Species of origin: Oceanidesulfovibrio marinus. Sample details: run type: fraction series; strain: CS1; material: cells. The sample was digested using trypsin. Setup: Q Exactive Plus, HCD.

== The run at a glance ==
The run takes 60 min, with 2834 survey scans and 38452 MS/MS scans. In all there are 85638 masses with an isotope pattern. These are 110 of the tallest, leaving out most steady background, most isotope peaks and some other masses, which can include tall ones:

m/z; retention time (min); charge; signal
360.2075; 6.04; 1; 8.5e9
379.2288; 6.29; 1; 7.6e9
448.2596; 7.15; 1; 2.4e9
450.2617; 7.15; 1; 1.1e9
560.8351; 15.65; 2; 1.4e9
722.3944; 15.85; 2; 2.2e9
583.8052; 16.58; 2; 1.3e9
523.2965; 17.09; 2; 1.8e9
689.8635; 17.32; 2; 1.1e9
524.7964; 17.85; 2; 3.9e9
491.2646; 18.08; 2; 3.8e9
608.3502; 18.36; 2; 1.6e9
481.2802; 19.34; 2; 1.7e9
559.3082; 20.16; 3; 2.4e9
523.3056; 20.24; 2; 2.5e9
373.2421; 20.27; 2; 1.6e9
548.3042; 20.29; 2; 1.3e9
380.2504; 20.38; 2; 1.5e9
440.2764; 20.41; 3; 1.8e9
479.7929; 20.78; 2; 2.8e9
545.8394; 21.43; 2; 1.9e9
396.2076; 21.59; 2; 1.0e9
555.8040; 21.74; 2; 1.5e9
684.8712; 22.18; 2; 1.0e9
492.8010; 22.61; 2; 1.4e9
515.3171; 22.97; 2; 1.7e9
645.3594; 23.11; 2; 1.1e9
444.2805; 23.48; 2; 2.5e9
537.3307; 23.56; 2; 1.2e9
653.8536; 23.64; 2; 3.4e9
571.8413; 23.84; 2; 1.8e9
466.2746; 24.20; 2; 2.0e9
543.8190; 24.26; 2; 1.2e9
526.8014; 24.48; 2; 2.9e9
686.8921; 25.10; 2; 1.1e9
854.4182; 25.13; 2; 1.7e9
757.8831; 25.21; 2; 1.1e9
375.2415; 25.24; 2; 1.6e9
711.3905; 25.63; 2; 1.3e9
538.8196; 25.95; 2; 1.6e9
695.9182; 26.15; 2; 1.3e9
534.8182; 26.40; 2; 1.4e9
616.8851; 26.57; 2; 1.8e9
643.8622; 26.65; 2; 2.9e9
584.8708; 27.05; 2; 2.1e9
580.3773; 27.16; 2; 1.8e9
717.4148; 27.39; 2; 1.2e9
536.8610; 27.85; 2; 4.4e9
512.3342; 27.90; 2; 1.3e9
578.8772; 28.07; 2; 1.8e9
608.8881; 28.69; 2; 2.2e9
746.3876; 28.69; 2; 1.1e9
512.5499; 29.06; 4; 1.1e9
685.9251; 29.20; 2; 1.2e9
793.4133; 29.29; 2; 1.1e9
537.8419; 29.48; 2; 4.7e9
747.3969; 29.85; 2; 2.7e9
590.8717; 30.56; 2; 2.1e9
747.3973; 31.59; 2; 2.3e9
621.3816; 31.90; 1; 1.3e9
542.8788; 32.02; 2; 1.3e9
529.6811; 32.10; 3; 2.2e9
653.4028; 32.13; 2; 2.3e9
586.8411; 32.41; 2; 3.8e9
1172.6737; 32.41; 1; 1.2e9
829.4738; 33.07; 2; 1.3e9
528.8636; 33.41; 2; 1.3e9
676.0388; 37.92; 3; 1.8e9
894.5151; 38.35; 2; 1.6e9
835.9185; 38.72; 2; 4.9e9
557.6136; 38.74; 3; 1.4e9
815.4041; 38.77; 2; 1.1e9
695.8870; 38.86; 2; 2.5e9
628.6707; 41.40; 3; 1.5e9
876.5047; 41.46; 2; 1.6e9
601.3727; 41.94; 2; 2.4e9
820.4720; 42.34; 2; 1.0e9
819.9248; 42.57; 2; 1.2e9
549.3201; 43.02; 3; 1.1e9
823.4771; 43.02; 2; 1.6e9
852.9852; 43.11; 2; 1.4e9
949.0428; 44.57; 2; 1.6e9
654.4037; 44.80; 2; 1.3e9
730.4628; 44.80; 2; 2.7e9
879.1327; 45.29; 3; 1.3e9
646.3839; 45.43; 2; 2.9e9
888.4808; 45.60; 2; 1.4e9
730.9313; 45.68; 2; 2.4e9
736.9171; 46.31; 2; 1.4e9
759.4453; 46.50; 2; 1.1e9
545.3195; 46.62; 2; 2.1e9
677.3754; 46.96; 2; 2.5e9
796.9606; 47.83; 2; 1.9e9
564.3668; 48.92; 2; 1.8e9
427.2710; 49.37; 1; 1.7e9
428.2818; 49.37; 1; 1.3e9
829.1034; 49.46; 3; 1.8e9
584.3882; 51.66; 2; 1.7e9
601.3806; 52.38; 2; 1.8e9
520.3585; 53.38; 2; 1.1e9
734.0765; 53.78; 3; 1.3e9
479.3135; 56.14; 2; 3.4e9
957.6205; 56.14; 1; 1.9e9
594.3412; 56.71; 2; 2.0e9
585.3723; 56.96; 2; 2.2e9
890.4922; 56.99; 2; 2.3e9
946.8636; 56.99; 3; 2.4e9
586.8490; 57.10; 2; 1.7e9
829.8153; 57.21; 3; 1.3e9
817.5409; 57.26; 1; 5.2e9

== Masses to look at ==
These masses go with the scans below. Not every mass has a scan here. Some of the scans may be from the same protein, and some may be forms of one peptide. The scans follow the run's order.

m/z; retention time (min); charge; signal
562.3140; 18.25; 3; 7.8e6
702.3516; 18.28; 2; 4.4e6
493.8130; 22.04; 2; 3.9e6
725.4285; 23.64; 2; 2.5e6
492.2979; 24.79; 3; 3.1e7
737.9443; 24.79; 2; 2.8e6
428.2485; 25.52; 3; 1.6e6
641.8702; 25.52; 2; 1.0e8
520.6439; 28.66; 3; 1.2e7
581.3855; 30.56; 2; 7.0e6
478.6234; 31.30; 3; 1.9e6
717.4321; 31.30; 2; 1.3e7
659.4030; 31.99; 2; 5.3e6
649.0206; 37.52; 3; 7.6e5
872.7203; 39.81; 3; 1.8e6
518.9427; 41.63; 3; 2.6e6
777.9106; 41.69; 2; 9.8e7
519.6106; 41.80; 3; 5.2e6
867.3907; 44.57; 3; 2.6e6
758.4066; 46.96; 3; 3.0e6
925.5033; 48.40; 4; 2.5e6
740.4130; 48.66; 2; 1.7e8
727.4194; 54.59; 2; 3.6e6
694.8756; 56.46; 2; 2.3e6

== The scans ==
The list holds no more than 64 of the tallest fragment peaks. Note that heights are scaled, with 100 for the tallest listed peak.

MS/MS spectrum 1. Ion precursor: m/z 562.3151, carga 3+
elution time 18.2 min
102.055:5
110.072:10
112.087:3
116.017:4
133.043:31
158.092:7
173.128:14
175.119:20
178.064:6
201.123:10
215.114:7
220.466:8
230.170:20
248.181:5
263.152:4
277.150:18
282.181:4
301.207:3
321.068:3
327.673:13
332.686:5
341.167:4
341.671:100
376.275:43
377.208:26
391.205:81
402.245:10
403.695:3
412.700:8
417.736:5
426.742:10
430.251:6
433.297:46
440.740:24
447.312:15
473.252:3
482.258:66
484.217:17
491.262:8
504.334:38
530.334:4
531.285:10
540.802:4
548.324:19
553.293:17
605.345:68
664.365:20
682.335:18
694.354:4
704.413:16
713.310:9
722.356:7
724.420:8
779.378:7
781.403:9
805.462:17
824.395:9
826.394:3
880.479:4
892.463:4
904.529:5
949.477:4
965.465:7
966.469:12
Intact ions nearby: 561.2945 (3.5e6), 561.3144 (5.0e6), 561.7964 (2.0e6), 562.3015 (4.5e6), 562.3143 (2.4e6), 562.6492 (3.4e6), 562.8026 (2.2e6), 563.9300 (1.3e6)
Identified fragments:
- y1+ +K[+229.1629], 376.275
- y2+ +G, 433.297
- y3+ +N[+0.9840], 548.324
- y4+ +G, 605.345
- y5+ +V, 704.413
- y6+ +T, 805.462
- y7+ +V, 904.529
- b3+ +[+229.1629]-EGH, 553.293
- b3++, 277.150
- b4+ +E, 682.335
- b4++, 341.671
- b5+ +V, 781.403
- b5++, 391.205
- b6+ +V, 880.479
- b6++, 440.740
- b7++ +T, 491.262
- b8++ +V, 540.802
- b7-H2O++, 482.258
- int. VT-CO, 173.128
- int. VT, 201.123
- imm. E, 102.055
- imm. H, 110.072
- intact tag, 230.170
Possible identities:
- [+229.1629]-EGHEVVTVGN[+0.9840]GK[+229.1629]	99%

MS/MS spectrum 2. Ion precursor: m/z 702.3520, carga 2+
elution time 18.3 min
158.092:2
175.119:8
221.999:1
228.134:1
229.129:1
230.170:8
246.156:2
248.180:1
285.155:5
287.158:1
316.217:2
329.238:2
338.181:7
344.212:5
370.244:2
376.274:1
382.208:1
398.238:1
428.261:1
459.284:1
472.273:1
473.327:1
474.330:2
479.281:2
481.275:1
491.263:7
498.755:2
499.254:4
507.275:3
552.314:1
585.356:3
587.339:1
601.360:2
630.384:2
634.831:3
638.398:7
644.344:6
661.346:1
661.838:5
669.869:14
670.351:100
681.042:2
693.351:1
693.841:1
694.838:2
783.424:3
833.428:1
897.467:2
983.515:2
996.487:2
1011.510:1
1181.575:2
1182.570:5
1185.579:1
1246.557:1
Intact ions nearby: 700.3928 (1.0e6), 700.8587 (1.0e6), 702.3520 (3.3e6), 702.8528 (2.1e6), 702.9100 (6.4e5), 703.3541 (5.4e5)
Identified fragments:
- y1+ +R, 175.119
- y2+ +A, 246.156
- b1+ +[+229.1629]-N, 344.212
- b2+ +Y, 507.275
- b4+ +YI, 783.424
- b5+ +N, 897.467
- b6+ +N, 1011.510
- y1-NH3+, 158.092
- y2-NH3+, 229.129
- y7-CH4SO+, 833.428
- y8-CH4SO+, 996.487
- a1+, 316.217
- a2+, 479.281
- a6+, 983.515
- prec-CH4SO++, 670.351
- prec-H2O++, 693.351
- prec-NH3++, 693.841
- int. IN, 228.134
- intact tag, 230.170
Possible identities:
- [+229.1629]-NYYINNM[+15.9949]AR	99%

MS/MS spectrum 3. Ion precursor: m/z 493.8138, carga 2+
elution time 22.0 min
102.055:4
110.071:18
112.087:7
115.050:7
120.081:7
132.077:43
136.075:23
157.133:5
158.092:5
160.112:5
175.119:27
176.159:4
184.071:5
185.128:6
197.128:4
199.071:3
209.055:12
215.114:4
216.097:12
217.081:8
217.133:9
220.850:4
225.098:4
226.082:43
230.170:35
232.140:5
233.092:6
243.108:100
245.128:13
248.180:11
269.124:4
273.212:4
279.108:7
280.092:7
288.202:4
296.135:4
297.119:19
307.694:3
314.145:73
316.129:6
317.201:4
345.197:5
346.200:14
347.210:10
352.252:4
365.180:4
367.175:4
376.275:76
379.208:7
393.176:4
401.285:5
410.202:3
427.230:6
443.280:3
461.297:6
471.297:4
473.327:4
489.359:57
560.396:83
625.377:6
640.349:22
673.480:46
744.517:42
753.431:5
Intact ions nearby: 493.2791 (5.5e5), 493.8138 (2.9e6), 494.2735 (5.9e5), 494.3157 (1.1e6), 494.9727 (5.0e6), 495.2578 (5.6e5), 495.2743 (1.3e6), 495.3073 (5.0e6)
Identified fragments:
- y1+ +K[+229.1629], 376.275
- y2+ +L, 489.359
- y3+ +A, 560.396
- y4+ +L, 673.480
- y5+ +A, 744.517
- b2+ +NQ, 243.108
- b3+ +A, 314.145
- b4+ +L, 427.230
- b2-H2O+, 225.098
- b2-NH3+, 226.082
- b3-H2O+, 296.135
- b3-NH3+, 297.119
- b4-NH3+, 410.202
- a2+, 215.114
- int. AL-CO, 157.133
- int. AL, 185.128
- intact tag, 230.170
Possible identities:
- NQALALK[+229.1629]	98%

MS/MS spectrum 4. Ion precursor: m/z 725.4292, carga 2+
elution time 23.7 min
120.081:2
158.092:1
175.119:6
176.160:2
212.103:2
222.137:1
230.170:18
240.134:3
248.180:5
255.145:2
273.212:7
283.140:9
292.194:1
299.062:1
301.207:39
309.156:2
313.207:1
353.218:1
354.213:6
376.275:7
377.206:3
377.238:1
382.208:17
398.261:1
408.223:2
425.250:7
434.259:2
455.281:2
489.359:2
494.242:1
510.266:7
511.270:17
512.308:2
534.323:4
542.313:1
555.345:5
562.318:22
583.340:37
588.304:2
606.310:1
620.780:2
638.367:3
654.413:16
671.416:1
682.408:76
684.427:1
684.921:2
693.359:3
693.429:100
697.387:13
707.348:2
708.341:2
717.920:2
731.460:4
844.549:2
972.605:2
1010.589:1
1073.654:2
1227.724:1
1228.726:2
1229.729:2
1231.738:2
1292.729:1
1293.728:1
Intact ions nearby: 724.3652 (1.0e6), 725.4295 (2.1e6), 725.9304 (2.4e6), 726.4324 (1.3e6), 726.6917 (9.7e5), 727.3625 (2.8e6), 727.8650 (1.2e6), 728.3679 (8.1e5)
Identified fragments:
- y1+ +K[+229.1629], 376.275
- y2+ +I, 489.359
- y5+ +GGQ, 731.460
- y6+ +L, 844.549
- y7+ +Q, 972.605
- y8+ +T, 1073.654
- b1+ +[+229.1629]-M[+15.9949], 377.206
- b3+ +TQ, 606.310
- b3-CH4SO+, 542.313
- b3-H2O+, 588.304
- b8-CH4SO+, 1010.589
- prec-CH4SO++, 693.429
- intact tag, 230.170
Possible identities:
- [+229.1629]-M[+15.9949]TQLGGQIK[+229.1629]	90%

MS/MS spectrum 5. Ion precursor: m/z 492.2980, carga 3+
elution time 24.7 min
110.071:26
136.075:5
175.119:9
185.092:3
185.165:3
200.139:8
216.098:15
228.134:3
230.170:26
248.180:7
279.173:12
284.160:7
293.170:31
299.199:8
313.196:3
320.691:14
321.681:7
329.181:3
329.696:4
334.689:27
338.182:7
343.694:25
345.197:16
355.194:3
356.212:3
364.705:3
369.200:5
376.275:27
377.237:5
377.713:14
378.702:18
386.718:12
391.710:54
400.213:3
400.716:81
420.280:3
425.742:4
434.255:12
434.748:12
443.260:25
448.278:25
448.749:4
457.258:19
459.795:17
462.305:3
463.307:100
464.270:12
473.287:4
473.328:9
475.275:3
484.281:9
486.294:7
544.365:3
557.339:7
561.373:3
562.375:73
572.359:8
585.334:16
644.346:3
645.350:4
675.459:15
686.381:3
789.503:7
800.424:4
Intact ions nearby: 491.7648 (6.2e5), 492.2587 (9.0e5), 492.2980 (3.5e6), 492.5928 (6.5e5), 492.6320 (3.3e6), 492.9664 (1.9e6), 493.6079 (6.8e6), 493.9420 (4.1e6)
Identified fragments:
- y1+ +K[+229.1629], 376.275
- y2+ +S, 463.307
- y3+ +V, 562.375
- y4+ +I, 675.459
- y5+ +N, 789.503
- b1+ +[+229.1629]-F, 377.237
- b2+ +A, 448.278
- b3+ +H, 585.334
- b3++, 293.170
- b4+ +T, 686.381
- b4++, 343.694
- b5+ +N, 800.424
- b5++, 400.716
- b6++ +I, 457.258
- y3-H2O+, 544.365
- b4-H2O++, 334.689
- b5-H2O++, 391.710
- a2+, 420.280
- a3+, 557.339
- prec-H2O+++, 486.294
- int. NI-CO, 200.139
- int. TN, 216.098
- int. NI, 228.134
- int. TNI, 329.181
- imm. H, 110.071
- intact tag, 230.170
Possible identities:
- [+229.1629]-FAHTNIVSK[+229.1629]	99%

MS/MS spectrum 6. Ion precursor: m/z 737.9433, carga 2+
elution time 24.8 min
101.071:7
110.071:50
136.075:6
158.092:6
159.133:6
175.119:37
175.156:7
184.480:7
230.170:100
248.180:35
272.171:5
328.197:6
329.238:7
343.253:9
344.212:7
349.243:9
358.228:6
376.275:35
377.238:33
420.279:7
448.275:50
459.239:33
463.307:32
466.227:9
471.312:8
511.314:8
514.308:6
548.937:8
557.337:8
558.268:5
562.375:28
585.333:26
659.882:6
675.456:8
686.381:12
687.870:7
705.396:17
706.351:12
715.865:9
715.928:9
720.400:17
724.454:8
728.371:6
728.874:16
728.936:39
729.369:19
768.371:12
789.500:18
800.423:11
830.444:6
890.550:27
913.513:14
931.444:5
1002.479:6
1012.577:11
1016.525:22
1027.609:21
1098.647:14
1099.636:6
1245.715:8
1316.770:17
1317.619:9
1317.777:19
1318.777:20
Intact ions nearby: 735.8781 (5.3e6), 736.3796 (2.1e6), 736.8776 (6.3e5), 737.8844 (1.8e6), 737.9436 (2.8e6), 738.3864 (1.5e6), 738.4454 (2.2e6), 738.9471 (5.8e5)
The same neutral mass as scan 5, in a different charge state and at about the same time. Shared peaks include scan 5's b3+, b4+, b5+, y1+, y2+, y3+, y4+ and y5+.
Identified fragments:
- y1+ +K[+229.1629], 376.275
- y2+ +S, 463.307
- y3+ +V, 562.375
- y4+ +I, 675.456
- y5+ +N, 789.500
- y6+ +T, 890.550
- y7+ +H, 1027.609
- y7++, 514.308
- y8+ +A, 1098.647
- b1+ +[+229.1629]-F, 377.238
- b2+ +A, 448.275
- b3+ +H, 585.333
- b4+ +T, 686.381
- b5+ +N, 800.423
- b6+ +I, 913.513
- b7+ +V, 1012.577
- a1+, 349.243
- a2+, 420.279
- a3+, 557.337
- prec-H2O++, 728.936
- imm. H, 110.071
- intact tag, 230.170
Possible identities:
- [+229.1629]-FAHTNIVSK[+229.1629]	99%
Likely co-fragmented peptide: [+229.1629]-NDWTNAAQAVR (2+, m/z 737.88): y1+ 175.119, b2+ 459.239, y8+ 830.444, b6+ 931.444, b7+ 1002.479, y9+ 1016.525

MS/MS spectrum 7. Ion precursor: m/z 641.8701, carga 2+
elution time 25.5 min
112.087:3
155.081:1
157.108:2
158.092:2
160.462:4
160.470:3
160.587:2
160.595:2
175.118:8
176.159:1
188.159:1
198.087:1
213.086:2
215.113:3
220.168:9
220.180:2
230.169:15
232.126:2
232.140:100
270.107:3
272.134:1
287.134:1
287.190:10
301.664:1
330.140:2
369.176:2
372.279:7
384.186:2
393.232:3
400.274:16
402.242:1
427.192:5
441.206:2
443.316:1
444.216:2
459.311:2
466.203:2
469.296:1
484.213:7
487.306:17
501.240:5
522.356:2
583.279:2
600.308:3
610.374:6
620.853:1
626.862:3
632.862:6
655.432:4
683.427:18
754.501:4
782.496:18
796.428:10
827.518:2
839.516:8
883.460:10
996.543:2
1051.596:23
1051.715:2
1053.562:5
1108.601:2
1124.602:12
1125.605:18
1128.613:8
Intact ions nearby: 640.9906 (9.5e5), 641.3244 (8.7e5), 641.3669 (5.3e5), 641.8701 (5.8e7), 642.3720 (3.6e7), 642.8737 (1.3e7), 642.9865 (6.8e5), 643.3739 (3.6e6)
Identified fragments:
- y1+ +R, 175.118
- y2+ +G, 232.140
- y4+ +PD, 444.216
- y5+ +G, 501.240
- y6+ +V, 600.308
- y8+ +PV, 796.428
- y9+ +S, 883.460
- y10+ +I, 996.543
- b1+ +[+229.1629]-G, 287.190
- b2+ +I, 400.274
- b3+ +S, 487.306
- b5+ +PV, 683.427
- b6+ +V, 782.496
- b7+ +G, 839.516
- b9+ +PD, 1051.596
- y1-H2O+, 157.108
- y1-NH3+, 158.092
- y2-NH3+, 215.113
- y3-NH3+, 330.140
- y4-NH3+, 427.192
- y5-NH3+, 484.213
- y6-NH3+, 583.279
- b3-H2O+, 469.296
- a2+, 372.279
- a3+, 459.311
- a5+, 655.432
- a6+, 754.501
- prec-H2O++, 632.862
- int. GP, 155.081
- int. PD, 213.086
- int. GPD, 270.107
- int. VGPD, 369.176
- imm. R-NH3, 112.087
- intact tag, 230.169
Possible identities:
- [+229.1629]-GISPVVGPDGR	99%

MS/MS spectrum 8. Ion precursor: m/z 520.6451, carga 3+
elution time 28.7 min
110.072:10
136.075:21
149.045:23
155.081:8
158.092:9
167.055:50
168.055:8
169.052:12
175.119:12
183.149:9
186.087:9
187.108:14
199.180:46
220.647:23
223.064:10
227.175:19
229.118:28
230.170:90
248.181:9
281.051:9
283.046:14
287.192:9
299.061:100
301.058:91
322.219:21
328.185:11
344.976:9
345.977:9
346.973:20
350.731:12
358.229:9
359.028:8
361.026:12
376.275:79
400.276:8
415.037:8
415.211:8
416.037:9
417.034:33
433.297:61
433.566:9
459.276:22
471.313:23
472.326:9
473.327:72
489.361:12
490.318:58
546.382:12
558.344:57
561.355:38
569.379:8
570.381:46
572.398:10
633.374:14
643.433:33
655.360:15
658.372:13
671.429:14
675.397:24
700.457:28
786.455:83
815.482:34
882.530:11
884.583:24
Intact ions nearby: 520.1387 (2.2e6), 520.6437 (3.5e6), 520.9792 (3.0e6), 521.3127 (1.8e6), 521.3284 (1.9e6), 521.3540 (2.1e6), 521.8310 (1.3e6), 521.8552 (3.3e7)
Identified fragments:
- y1+ +K[+229.1629], 376.275
- y2+ +N, 490.318
- y3+ +A, 561.355
- y4+ +N, 675.397
- b1+ +[+229.1629]-Q, 358.229
- b2+ +T, 459.276
- b3+ +V, 558.344
- b4+ +L, 671.429
- b5+ +D, 786.455
- y4-NH3+, 658.372
- a4+, 643.433
- int. VLD, 328.185
- intact tag, 230.170
Possible identities:
- [+229.1629]-QTVLDVNANK[+229.1629]	99%

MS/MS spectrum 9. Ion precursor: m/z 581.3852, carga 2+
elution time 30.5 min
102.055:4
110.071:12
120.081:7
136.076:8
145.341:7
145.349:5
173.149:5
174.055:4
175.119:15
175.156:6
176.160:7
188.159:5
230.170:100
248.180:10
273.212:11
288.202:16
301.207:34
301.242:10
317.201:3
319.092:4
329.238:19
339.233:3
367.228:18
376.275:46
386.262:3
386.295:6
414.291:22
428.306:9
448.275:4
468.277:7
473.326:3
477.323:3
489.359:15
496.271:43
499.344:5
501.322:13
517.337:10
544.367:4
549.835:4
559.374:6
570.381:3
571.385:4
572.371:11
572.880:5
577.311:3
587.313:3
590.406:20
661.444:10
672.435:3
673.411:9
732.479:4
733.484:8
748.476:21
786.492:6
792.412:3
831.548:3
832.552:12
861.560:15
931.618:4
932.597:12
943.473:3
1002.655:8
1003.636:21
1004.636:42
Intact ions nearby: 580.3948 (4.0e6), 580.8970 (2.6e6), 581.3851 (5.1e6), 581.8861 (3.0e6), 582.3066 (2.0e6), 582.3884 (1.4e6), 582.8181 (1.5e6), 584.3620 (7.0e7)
Identified fragments:
- y1+ +K[+229.1629], 376.275
- y2+ +L, 489.359
- y3+ +T, 590.406
- y4+ +A, 661.444
- y5+ +S, 748.476
- y6+ +L, 861.560
- b1+ +[+229.1629]-A, 301.207
- b2+ +L, 414.291
- b3+ +S, 501.322
- b5+ +AT, 673.411
- b6+ +L, 786.492
- a1+, 273.212
- a2+, 386.295
- a3+, 473.326
- intact tag, 230.170
Possible identities:
- [+229.1629]-ALSATLK[+229.1629]	99%

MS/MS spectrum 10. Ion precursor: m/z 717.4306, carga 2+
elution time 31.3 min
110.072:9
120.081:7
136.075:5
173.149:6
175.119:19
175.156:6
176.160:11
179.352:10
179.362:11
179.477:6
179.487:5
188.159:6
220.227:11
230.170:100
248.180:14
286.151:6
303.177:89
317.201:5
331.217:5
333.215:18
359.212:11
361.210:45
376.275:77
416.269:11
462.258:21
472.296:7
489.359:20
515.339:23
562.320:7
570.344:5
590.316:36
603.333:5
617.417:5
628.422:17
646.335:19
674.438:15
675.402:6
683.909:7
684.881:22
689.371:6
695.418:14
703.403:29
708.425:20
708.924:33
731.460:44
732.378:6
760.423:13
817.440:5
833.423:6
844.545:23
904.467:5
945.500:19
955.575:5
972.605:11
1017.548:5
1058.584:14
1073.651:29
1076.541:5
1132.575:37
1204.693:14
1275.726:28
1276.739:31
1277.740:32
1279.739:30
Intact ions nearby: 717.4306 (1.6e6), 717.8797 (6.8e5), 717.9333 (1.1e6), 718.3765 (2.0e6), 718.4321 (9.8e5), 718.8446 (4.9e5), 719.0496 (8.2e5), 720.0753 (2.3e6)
Compared with scan 4, the neutral mass is about 16.00 Da lighter. The peaks in common include scan 4's y1+, y2+, y5+, y6+, y7+ and y8+. Moved by the same mass: that scan's b1+ to 361.210, b3+ to 590.316.
Identified fragments:
- y1+ +K[+229.1629], 376.275
- y2+ +I, 489.359
- y3+ +Q, 617.417
- y4+ +G, 674.438
- y5+ +G, 731.460
- y6+ +L, 844.545
- y7+ +Q, 972.605
- y8+ +T, 1073.651
- b1+ +[+229.1629]-M, 361.210
- b2+ +T, 462.258
- b3+ +Q, 590.316
- b4+ +L, 703.403
- b5+ +G, 760.423
- b6+ +G, 817.440
- b7+ +Q, 945.500
- b8+ +I, 1058.584
- y7-NH3+, 955.575
- a1+, 333.215
- a3+, 562.320
- a4+, 675.402
- prec-H2O++, 708.425
- prec-NH3++, 708.924
- intact tag, 230.170
Possible identities:
- [+229.1629]-MTQLGGQIK[+229.1629]	99%
Likely co-fragmented peptide: [+229.1629]-EIMETALDQR (2+, m/z 717.88): y1+ 175.119, y2+ 303.177, b2+ 472.296, b3+ 603.333, b4+ 732.378, b5+ 833.423, b6+ 904.467, b7+ 1017.548, y9+ 1076.541, b8+ 1132.575

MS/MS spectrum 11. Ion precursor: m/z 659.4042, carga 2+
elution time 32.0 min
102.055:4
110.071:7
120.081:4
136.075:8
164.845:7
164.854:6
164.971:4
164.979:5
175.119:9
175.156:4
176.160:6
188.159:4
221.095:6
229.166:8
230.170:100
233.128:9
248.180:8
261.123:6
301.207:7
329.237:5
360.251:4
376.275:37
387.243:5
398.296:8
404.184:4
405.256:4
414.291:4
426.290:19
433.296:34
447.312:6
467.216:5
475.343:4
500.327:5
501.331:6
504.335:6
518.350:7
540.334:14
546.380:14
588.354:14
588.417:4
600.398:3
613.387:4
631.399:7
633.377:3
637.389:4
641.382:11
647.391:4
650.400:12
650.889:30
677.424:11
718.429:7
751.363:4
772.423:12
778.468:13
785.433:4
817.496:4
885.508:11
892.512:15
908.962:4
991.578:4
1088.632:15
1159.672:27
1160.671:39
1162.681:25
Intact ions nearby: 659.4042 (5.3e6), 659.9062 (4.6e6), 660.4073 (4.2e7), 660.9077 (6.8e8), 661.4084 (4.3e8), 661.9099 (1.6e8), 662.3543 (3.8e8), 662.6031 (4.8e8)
Identified fragments:
- y1+ +K[+229.1629], 376.275
- y2+ +G, 433.296
- y3+ +I, 546.380
- y4+ +M, 677.424
- y5+ +T, 778.468
- y6+ +N, 892.512
- y7+ +V, 991.578
- b2+ +[+229.1629]-PV, 426.290
- b3+ +N, 540.334
- b4+ +T, 641.382
- b5+ +M, 772.423
- b6+ +I, 885.508
- a2+, 398.296
- a4+, 613.387
- prec-H2O++, 650.400
- prec-NH3++, 650.889
- intact tag, 230.170
Possible identities:
- [+229.1629]-PVNTMIGK[+229.1629]	99%

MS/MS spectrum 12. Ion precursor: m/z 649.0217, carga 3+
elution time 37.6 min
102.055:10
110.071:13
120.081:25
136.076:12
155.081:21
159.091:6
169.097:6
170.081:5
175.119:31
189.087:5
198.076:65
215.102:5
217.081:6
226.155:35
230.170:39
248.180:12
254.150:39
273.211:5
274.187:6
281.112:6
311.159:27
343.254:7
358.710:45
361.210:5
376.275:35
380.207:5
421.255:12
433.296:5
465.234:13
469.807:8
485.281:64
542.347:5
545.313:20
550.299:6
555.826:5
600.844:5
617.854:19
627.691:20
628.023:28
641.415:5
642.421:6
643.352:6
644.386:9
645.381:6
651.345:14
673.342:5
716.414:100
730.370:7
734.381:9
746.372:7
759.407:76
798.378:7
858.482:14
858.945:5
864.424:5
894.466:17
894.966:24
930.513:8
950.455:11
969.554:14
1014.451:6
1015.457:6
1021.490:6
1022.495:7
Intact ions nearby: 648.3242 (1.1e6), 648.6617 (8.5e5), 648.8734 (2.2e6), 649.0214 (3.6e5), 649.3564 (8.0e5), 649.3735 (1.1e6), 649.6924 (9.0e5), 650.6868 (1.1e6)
Identified fragments: -
Possible identities: unidentified
A peptide near this m/z would explain some peaks: [+229.1629]-ISDVDVASEM[+15.9949]TEFVR (3+, m/z 648.33): y1+ 175.119, y2+ 274.187, y3+ 421.255, b3+ 545.313, y4+ 550.299, b4+ 644.386, y5+ 651.345, b5+ 759.407, y6+ 798.378, b6+ 858.482, y8+ 1014.451

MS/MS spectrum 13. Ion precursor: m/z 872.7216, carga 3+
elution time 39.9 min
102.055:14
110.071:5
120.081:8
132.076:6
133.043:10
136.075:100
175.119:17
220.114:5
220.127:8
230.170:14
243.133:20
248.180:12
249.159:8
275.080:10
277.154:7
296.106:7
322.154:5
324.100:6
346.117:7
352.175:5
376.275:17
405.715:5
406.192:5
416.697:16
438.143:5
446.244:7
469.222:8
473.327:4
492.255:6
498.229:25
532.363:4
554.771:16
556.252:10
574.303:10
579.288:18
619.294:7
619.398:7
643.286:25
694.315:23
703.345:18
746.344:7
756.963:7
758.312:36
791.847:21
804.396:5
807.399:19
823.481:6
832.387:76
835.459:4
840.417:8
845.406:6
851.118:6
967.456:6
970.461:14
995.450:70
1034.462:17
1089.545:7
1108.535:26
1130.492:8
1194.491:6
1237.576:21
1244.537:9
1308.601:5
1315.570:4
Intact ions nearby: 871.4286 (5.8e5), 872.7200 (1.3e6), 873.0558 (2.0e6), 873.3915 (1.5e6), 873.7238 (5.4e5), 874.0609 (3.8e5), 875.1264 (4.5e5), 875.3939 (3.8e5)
Identified fragments:
- y1+ +R, 175.119
- y2+ +M[+15.9949], 322.154
- y3+ +F, 469.222
- y4+ +S, 556.252
- y5+ +S, 643.286
- y6+ +D, 758.312
- y8+ +YI, 1034.462
- y9+ +C[+57.0215], 1194.491
- b2+ +[+229.1629]-SE, 446.244
- b3+ +Q, 574.303
- b4+ +E, 703.345
- b5+ +E, 832.387
- b6+ +Y, 995.450
- b7+ +L, 1108.535
- b8+ +E, 1237.576
- y4-CH4SO+, 492.255
- y5-CH4SO+, 579.288
- y6-CH4SO+, 694.315
- y7-CH4SO+, 807.399
- y8-CH4SO+, 970.461
- y9-CH4SO+, 1130.492
- y10-CH4SO+, 1244.537
- y11-CH4SO+, 1315.570
- a5+, 804.396
- a6+, 967.456
- int. LE, 243.133
- int. YL-CO, 249.159
- int. NC[+57.0215], 275.080
- int. YL, 277.154
- int. C[+57.0215]Y-CO, 296.106
- int. C[+57.0215]Y, 324.100
- int. ANC[+57.0215], 346.117
- int. NC[+57.0215]Y, 438.143
- imm. E, 102.055
- imm. F, 120.081
- imm. C(cam), 133.043
- imm. Y, 136.075
- intact tag, 230.170
Possible identities:
- [+229.1629]-SEQEEYLEANC[+57.0215]YIDSSFM[+15.9949]R	99%

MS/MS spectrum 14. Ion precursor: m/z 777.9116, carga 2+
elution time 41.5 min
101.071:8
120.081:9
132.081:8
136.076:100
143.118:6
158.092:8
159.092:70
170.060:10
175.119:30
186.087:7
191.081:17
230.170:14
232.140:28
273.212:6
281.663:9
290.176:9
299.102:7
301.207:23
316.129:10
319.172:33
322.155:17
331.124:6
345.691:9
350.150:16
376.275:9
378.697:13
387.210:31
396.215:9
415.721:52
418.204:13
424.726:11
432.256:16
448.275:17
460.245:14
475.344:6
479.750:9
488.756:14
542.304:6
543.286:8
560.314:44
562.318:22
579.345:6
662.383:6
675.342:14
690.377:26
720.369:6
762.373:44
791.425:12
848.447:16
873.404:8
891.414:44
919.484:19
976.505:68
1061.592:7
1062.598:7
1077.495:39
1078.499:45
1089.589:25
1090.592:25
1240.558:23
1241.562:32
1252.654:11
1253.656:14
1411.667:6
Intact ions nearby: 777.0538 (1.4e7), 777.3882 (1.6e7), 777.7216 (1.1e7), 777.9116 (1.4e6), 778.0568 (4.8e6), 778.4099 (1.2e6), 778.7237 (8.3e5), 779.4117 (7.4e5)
Identified fragments:
- y1+ +R, 175.119
- y3+ +QD, 418.204
- b1+ +[+229.1629]-A, 301.207
- y1-NH3+, 158.092
- a1+, 273.212
- imm. Q, 101.071
- imm. F, 120.081
- intact tag, 230.170
Possible identities:
- [+229.1629]-AISQFFVDQDR	90%
Likely co-fragmented peptide: [+229.1629]-AFNQTGAGLYWESDQLSGR (3+, m/z 777.05): y2+ 232.140, y3+ 319.172, y4+ 432.256, b2+ 448.275, y5+ 560.314, b3+ 562.318, y6+ 675.342, b4+ 690.377, y7+ 762.373, b5+ 791.425, b6+ 848.447, y8+ 891.414, b7+ 919.484, b8+ 976.505, y9+ 1077.495, b9+ 1089.589, y10+ 1240.558, b10+ 1252.654

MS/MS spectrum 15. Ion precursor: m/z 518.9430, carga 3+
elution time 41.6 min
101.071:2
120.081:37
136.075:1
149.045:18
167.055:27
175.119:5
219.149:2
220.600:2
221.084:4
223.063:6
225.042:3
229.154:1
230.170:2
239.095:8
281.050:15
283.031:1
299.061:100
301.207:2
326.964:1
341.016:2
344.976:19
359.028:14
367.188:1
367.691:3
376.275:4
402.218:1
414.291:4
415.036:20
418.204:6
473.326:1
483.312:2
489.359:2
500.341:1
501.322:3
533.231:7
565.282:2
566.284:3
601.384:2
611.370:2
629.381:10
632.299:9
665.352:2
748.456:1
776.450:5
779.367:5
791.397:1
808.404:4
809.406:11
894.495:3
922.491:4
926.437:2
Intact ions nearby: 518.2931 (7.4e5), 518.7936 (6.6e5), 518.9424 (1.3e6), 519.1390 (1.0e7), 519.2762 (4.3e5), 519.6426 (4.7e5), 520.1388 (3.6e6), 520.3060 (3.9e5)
The same neutral mass as scan 14, in a different charge state and at about the same time. Shared peaks include scan 14's b1+, y1+ and y3+.
Identified fragments:
- y1+ +R, 175.119
- y3+ +QD, 418.204
- y4+ +D, 533.231
- y5+ +V, 632.299
- y6+ +F, 779.367
- y7+ +F, 926.437
- b1+ +[+229.1629]-A, 301.207
- b2+ +I, 414.291
- b3+ +S, 501.322
- b4+ +Q, 629.381
- b5+ +F, 776.450
- b3-H2O+, 483.312
- b4-H2O+, 611.370
- a3+, 473.326
- a4+, 601.384
- a5+, 748.456
- imm. Q, 101.071
- imm. F, 120.081
- intact tag, 230.170
Possible identities:
- [+229.1629]-AISQFFVDQDR	99%

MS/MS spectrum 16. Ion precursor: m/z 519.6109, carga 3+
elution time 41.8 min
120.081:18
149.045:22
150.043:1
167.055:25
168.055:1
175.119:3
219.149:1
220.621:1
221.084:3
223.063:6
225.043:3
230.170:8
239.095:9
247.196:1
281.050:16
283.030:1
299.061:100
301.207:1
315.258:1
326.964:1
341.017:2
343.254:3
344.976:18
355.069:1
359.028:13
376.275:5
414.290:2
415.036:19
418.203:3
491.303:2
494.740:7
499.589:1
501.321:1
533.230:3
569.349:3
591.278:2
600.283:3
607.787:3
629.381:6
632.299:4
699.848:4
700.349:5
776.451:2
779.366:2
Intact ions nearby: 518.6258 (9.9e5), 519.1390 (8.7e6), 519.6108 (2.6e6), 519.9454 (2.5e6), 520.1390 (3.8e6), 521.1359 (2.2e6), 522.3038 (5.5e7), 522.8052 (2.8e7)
Identified fragments:
- y1+ +R, 175.119
- y3+ +QD, 418.203
- y4+ +D, 533.230
- y5+ +V, 632.299
- y6+ +F, 779.366
- b1+ +[+229.1629]-A, 301.207
- b2+ +I, 414.290
- b3+ +S, 501.321
- b4+ +Q, 629.381
- b5+ +F, 776.451
- imm. F, 120.081
- intact tag, 230.170
Possible identities:
- [+229.1629]-AISQFFVDQDR via the M+2 peak	90%

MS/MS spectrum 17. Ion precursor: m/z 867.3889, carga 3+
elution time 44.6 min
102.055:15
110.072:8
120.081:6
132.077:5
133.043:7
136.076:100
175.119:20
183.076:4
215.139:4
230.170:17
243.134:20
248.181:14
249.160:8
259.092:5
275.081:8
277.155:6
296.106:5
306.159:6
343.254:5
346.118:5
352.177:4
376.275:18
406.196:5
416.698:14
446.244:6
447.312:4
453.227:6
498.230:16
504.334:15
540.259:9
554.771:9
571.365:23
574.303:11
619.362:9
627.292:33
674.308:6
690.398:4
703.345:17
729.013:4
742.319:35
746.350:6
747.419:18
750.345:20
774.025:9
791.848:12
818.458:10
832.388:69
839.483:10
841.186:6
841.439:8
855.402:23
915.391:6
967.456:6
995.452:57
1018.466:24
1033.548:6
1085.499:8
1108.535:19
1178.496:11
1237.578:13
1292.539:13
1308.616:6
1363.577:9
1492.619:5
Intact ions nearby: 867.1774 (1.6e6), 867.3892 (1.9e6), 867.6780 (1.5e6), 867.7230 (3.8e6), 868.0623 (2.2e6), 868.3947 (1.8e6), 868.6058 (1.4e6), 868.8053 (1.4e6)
Compared with scan 13, this peptide measures about 16.00 Da lighter. The peaks in common include that scan's b2+, b3+, b4+, b5+, b6+, b7+, b8+ and y1+. Moved by the same mass: scan 13's y2+ to 306.159, y3+ to 453.227, y4+ to 540.259, y5+ to 627.292, y6+ to 742.319.
Identified fragments:
- y1+ +R, 175.119
- y2+ +M, 306.159
- y3+ +F, 453.227
- y4+ +S, 540.259
- y5+ +S, 627.292
- y6+ +D, 742.319
- y7+ +I, 855.402
- y8+ +Y, 1018.466
- y9+ +C[+57.0215], 1178.496
- y10+ +N, 1292.539
- y11+ +A, 1363.577
- y12+ +E, 1492.619
- b2+ +[+229.1629]-SE, 446.244
- b3+ +Q, 574.303
- b4+ +E, 703.345
- b5+ +E, 832.388
- b6+ +Y, 995.452
- b7+ +L, 1108.535
- b8+ +E, 1237.578
- b9+ +A, 1308.616
- a6+, 967.456
- int. LE-CO, 215.139
- int. LE, 243.134
- int. YL-CO, 249.160
- int. EE, 259.092
- int. NC[+57.0215], 275.081
- int. YL, 277.155
- int. ANC[+57.0215], 346.118
- int. EYL, 406.196
- imm. E, 102.055
- imm. F, 120.081
- imm. C(cam), 133.043
- imm. Y, 136.076
- intact tag, 230.170
Possible identities:
- [+229.1629]-SEQEEYLEANC[+57.0215]YIDSSFMR	99%

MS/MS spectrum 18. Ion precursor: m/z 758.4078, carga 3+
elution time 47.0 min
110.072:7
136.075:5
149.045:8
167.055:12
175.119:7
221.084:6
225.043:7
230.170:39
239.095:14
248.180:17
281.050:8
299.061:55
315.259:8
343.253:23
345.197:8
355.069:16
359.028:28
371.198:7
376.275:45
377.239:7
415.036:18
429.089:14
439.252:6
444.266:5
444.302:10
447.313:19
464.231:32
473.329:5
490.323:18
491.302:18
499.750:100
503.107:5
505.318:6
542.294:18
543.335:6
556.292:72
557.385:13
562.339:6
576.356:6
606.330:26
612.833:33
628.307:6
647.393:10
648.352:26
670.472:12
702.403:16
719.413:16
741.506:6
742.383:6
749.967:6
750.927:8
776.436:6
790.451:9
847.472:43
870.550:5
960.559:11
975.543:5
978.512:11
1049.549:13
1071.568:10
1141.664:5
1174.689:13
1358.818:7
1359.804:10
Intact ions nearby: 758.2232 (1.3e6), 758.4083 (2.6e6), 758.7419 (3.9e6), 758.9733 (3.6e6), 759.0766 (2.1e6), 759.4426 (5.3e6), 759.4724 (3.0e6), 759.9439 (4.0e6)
Identified fragments:
- y1+ +K[+229.1629], 376.275
- y2+ +D, 491.302
- y3+ +D, 606.330
- y4+ +I, 719.413
- y5+ +A, 790.451
- y6+ +G, 847.472
- y7+ +M, 978.512
- y8+ +A, 1049.549
- b3+ +[+229.1629]-TC[+57.0215]H, 628.307
- b4++ +L, 371.198
- b6++ +GE, 464.231
- b7++ +A, 499.750
- b8++ +L, 556.292
- b9++ +L, 612.833
- b10++ +A, 648.352
- b12++ +MG, 742.383
- imm. H, 110.072
- intact tag, 230.170
Possible identities:
- [+229.1629]-TC[+57.0215]HLGEALLAMGAIDDK[+229.1629]	99%
Likely co-fragmented peptide: [+229.1629]-ITILAEAAEK[+229.1629] (2+, m/z 758.97): b2+ 444.302, y2+ 505.318, b3+ 557.385, y3+ 576.356, y4+ 647.393, b4+ 670.472, b5+ 741.506, y5+ 776.436, b6+ 870.550, y7+ 960.559, b9+ 1141.664, y9+ 1174.689

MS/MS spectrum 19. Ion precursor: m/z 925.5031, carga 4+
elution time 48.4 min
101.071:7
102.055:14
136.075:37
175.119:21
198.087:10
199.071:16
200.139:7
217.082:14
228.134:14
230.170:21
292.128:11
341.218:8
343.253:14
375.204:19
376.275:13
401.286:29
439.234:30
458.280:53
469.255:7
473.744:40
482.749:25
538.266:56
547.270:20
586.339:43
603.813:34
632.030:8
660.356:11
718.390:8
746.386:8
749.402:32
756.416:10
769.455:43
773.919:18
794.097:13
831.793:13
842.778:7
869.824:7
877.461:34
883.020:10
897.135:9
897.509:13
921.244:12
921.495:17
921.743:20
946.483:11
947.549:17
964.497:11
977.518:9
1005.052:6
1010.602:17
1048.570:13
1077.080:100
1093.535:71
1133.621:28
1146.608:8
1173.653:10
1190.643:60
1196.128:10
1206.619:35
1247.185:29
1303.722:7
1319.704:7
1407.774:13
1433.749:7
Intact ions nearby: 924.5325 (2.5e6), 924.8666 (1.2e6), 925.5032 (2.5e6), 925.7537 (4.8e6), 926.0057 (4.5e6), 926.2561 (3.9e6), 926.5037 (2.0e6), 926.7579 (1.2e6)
Identified fragments:
- y1+ +R, 175.119
- y3+ +IL, 401.286
- y7+, 769.455
- y8+ +Q, 897.509
- y9+ +I, 1010.602
- y10+ +Y, 1173.653
- y12+ +PH, 1407.774
- y13++ +K[+229.1629], 883.020
- y14+++ +E, 632.030
- y15++ +D, 1005.052
- y16++ +S, 1048.570
- y17++ +G, 1077.080
- y17+++, 718.390
- y18++ +I, 1133.621
- y19++ +N, 1190.643
- y19+++, 794.097
- y20++ +I, 1247.185
- y20+++, 831.793
- y21++ +I, 1303.722
- b1+ +[+229.1629]-I, 343.253
- b2+ +N[+0.9840], 458.280
- b4+ +GA, 586.339
- b5+ +Y, 749.402
- b6+ +Q, 877.461
- b7+ +S, 964.497
- b8+ +E, 1093.535
- b9+ +I, 1206.619
- b10+ +I, 1319.704
- b11+ +N, 1433.749
- b17++, 1146.608
- b19+++ +PH, 842.778
- b20+++ +Y, 897.135
- b22+++ +IQ, 977.518
- b7-H2O+, 946.483
- prec-NH3++++, 921.244
- int. SE-H2O, 199.071
- int. IN-CO, 200.139
- int. SE, 217.082
- int. IN, 228.134
- int. YQ, 292.128
- int. IIN, 341.218
- imm. Q, 101.071
- imm. E, 102.055
- imm. Y, 136.075
- intact tag, 230.170
- prec-NH3++++ iso1, 921.495
- prec-NH3++++ iso2, 921.743
Possible identities:
- [+229.1629]-IN[+0.9840]GAYQSEIINIGSDEK[+229.1629]PHYIQPVGDILR	99%

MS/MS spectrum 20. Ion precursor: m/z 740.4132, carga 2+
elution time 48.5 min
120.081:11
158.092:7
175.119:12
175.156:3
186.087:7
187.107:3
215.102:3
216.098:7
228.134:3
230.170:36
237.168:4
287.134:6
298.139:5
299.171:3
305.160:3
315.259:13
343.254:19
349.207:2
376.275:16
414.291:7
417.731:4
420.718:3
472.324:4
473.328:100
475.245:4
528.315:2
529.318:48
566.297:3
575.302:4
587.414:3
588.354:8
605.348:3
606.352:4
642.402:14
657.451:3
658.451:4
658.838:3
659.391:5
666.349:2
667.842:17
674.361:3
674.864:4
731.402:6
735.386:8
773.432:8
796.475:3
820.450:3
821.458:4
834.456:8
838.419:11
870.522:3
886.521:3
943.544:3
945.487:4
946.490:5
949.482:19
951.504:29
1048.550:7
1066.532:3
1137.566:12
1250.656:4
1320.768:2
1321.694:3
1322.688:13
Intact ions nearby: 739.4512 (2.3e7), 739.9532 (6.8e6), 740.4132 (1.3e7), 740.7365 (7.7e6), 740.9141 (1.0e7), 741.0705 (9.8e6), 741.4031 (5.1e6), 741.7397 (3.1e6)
Identified fragments:
- y1+ +K[+229.1629], 376.275
- y6+, 951.504
- y7+ +D, 1066.532
- y8+ +A, 1137.566
- b1+ +[+229.1629]-I, 343.254
- b2+ +A, 414.291
- b3+ +D, 529.318
- a1+, 315.259
- prec-H2O++, 731.402
- intact tag, 230.170
Possible identities:
- [+229.1629]-IADMETDVK[+229.1629]	60%

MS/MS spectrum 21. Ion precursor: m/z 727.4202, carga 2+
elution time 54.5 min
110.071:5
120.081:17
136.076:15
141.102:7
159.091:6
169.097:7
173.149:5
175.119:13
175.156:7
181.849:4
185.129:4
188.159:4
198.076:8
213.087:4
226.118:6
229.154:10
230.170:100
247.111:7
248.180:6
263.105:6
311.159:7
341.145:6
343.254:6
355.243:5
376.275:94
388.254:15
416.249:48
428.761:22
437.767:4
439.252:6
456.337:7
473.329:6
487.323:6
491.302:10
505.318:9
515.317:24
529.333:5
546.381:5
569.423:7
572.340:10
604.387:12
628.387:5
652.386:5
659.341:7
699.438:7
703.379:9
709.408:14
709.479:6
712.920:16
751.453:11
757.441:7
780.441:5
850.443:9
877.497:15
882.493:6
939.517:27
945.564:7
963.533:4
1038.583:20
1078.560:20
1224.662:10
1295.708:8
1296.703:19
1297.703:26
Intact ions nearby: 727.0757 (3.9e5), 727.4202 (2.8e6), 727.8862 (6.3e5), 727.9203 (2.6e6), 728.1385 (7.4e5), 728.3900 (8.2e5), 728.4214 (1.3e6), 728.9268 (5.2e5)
Identified fragments:
- y1+ +K[+229.1629], 376.275
- y2+ +D, 491.302
- y3+ +L, 604.387
- y4+ +F, 751.453
- y5+ +M, 882.493
- y6+ +G, 939.517
- y7+ +V, 1038.583
- b1+ +[+229.1629]-W, 416.249
- b2+ +V, 515.317
- b3+ +G, 572.340
- b4+ +M, 703.379
- b5+ +F, 850.443
- b6+ +L, 963.533
- b7+ +D, 1078.560
- a1+, 388.254
- a2+, 487.323
- imm. F, 120.081
- imm. W, 159.091
- intact tag, 230.170
Possible identities:
- [+229.1629]-WVGMFLDK[+229.1629]	99%

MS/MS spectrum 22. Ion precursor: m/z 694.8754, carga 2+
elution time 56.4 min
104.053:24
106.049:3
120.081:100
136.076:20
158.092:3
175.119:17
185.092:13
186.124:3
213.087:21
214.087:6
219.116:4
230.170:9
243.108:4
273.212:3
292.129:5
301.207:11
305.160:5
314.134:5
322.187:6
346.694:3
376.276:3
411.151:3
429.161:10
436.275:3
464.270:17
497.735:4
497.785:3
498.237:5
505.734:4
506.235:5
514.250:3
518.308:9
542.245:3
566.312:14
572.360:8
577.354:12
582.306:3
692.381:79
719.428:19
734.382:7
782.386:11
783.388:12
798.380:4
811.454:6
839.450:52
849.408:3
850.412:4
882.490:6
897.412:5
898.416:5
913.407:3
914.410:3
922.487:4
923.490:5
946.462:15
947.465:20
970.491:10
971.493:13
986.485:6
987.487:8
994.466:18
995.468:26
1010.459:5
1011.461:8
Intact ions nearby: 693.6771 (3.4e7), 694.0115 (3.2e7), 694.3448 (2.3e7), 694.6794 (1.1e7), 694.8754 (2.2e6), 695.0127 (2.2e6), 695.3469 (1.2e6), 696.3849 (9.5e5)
Identified fragments:
- b1+ +[+229.1629]-A, 301.207
- b4+ +LSA, 572.360
- b5+ +F, 719.428
- b6+ +Y, 882.490
- a1+, 273.212
- imm. F, 120.081
- imm. Y, 136.076
- intact tag, 230.170
Possible identities:
- [+229.1629]-ALSAFYQNVF	35%

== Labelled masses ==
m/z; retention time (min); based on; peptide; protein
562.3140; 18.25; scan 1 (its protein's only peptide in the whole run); [+229.1629]-EGHEVVTVGN[+0.9840]GK[+229.1629]; histidine kinase (A0ABX6NF29) (rests on one peptide)
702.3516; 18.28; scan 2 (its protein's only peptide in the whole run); [+229.1629]-NYYINNM[+15.9949]AR; Uncharacterized protein (A0A6P1ZJH5) (rests on one peptide)
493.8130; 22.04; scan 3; NQALALK[+229.1629]; HAMP domain-containing protein (A0ABX6NGQ5)
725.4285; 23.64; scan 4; [+229.1629]-M[+15.9949]TQLGGQIK[+229.1629]; Uncharacterized protein (A0A6P1ZCQ9)
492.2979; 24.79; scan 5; [+229.1629]-FAHTNIVSK[+229.1629]; VOC family protein (A0ABX6NJM4)
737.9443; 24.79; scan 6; [+229.1629]-FAHTNIVSK[+229.1629]; VOC family protein (A0ABX6NJM4)
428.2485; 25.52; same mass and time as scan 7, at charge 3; [+229.1629]-GISPVVGPDGR; HAMP domain-containing protein (A0ABX6NGQ5)
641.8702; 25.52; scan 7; [+229.1629]-GISPVVGPDGR; HAMP domain-containing protein (A0ABX6NGQ5)
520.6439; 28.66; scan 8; [+229.1629]-QTVLDVNANK[+229.1629]; HAMP domain-containing protein (A0ABX6NGQ5)
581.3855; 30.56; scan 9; [+229.1629]-ALSATLK[+229.1629]; Aliphatic sulfonate ABC transporter (A0A6P1ZJ64)
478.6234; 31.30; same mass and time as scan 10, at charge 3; [+229.1629]-MTQLGGQIK[+229.1629]; Uncharacterized protein (A0A6P1ZCQ9)
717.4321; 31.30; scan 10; [+229.1629]-MTQLGGQIK[+229.1629]; Uncharacterized protein (A0A6P1ZCQ9)
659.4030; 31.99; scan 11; [+229.1629]-PVNTMIGK[+229.1629]; HAMP domain-containing protein (A0ABX6NGQ5)
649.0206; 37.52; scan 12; not assigned; -
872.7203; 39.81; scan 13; [+229.1629]-SEQEEYLEANC[+57.0215]YIDSSFM[+15.9949]R; Aliphatic sulfonate ABC transporter (A0A6P1ZJ64)
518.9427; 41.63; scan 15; [+229.1629]-AISQFFVDQDR; Aliphatic sulfonate ABC transporter (A0A6P1ZJ64)
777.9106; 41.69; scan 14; [+229.1629]-AISQFFVDQDR; Aliphatic sulfonate ABC transporter (A0A6P1ZJ64)
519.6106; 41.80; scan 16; [+229.1629]-AISQFFVDQDR via the M+2 peak; Aliphatic sulfonate ABC transporter (A0A6P1ZJ64)
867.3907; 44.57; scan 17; [+229.1629]-SEQEEYLEANC[+57.0215]YIDSSFMR; Aliphatic sulfonate ABC transporter (A0A6P1ZJ64)
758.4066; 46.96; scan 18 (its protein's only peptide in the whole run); [+229.1629]-TC[+57.0215]HLGEALLAMGAIDDK[+229.1629]; Uncharacterized protein (A0ABX6NES0) (rests on one peptide)
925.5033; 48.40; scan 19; [+229.1629]-IN[+0.9840]GAYQSEIINIGSDEK[+229.1629]PHYIQPVGDILR; HAMP domain-containing protein (A0ABX6NGQ5)
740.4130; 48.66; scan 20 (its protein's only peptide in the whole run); [+229.1629]-IADMETDVK[+229.1629] (uncertain); Haemolysin XhlA (A0A6P1ZJ57), if the peptide is right (rests on one peptide)
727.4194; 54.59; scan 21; [+229.1629]-WVGMFLDK[+229.1629]; Uncharacterized protein (A0A6P1ZCQ9)
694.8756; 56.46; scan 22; [+229.1629]-ALSAFYQNVF (only a guess); VOC family protein (A0ABX6NJM4), if the peptide is right

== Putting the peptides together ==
- Scans 3, 7, 8, 11 and 19: 5 peptides of HAMP domain-containing protein (E8L03_08065, A0ABX6NGQ5). These scans cover residues 159-168, 185-195, 349-356, 468-496 and 622-628 of its 808 residues.
- Scans 4, 10 and 21: 2 peptides of Uncharacterized protein (DQK91_16015, A0A6P1ZCQ9). These scans cover residues 65-72 and 142-150 of its 154 residues.
- Scans 9, 13, 14, 15, 16 and 17: 3 peptides of Aliphatic sulfonate ABC transporter (DQK91_10350, A0A6P1ZJ64). These scans cover residues 153-159, 309-319 and 323-341 of its 351 residues.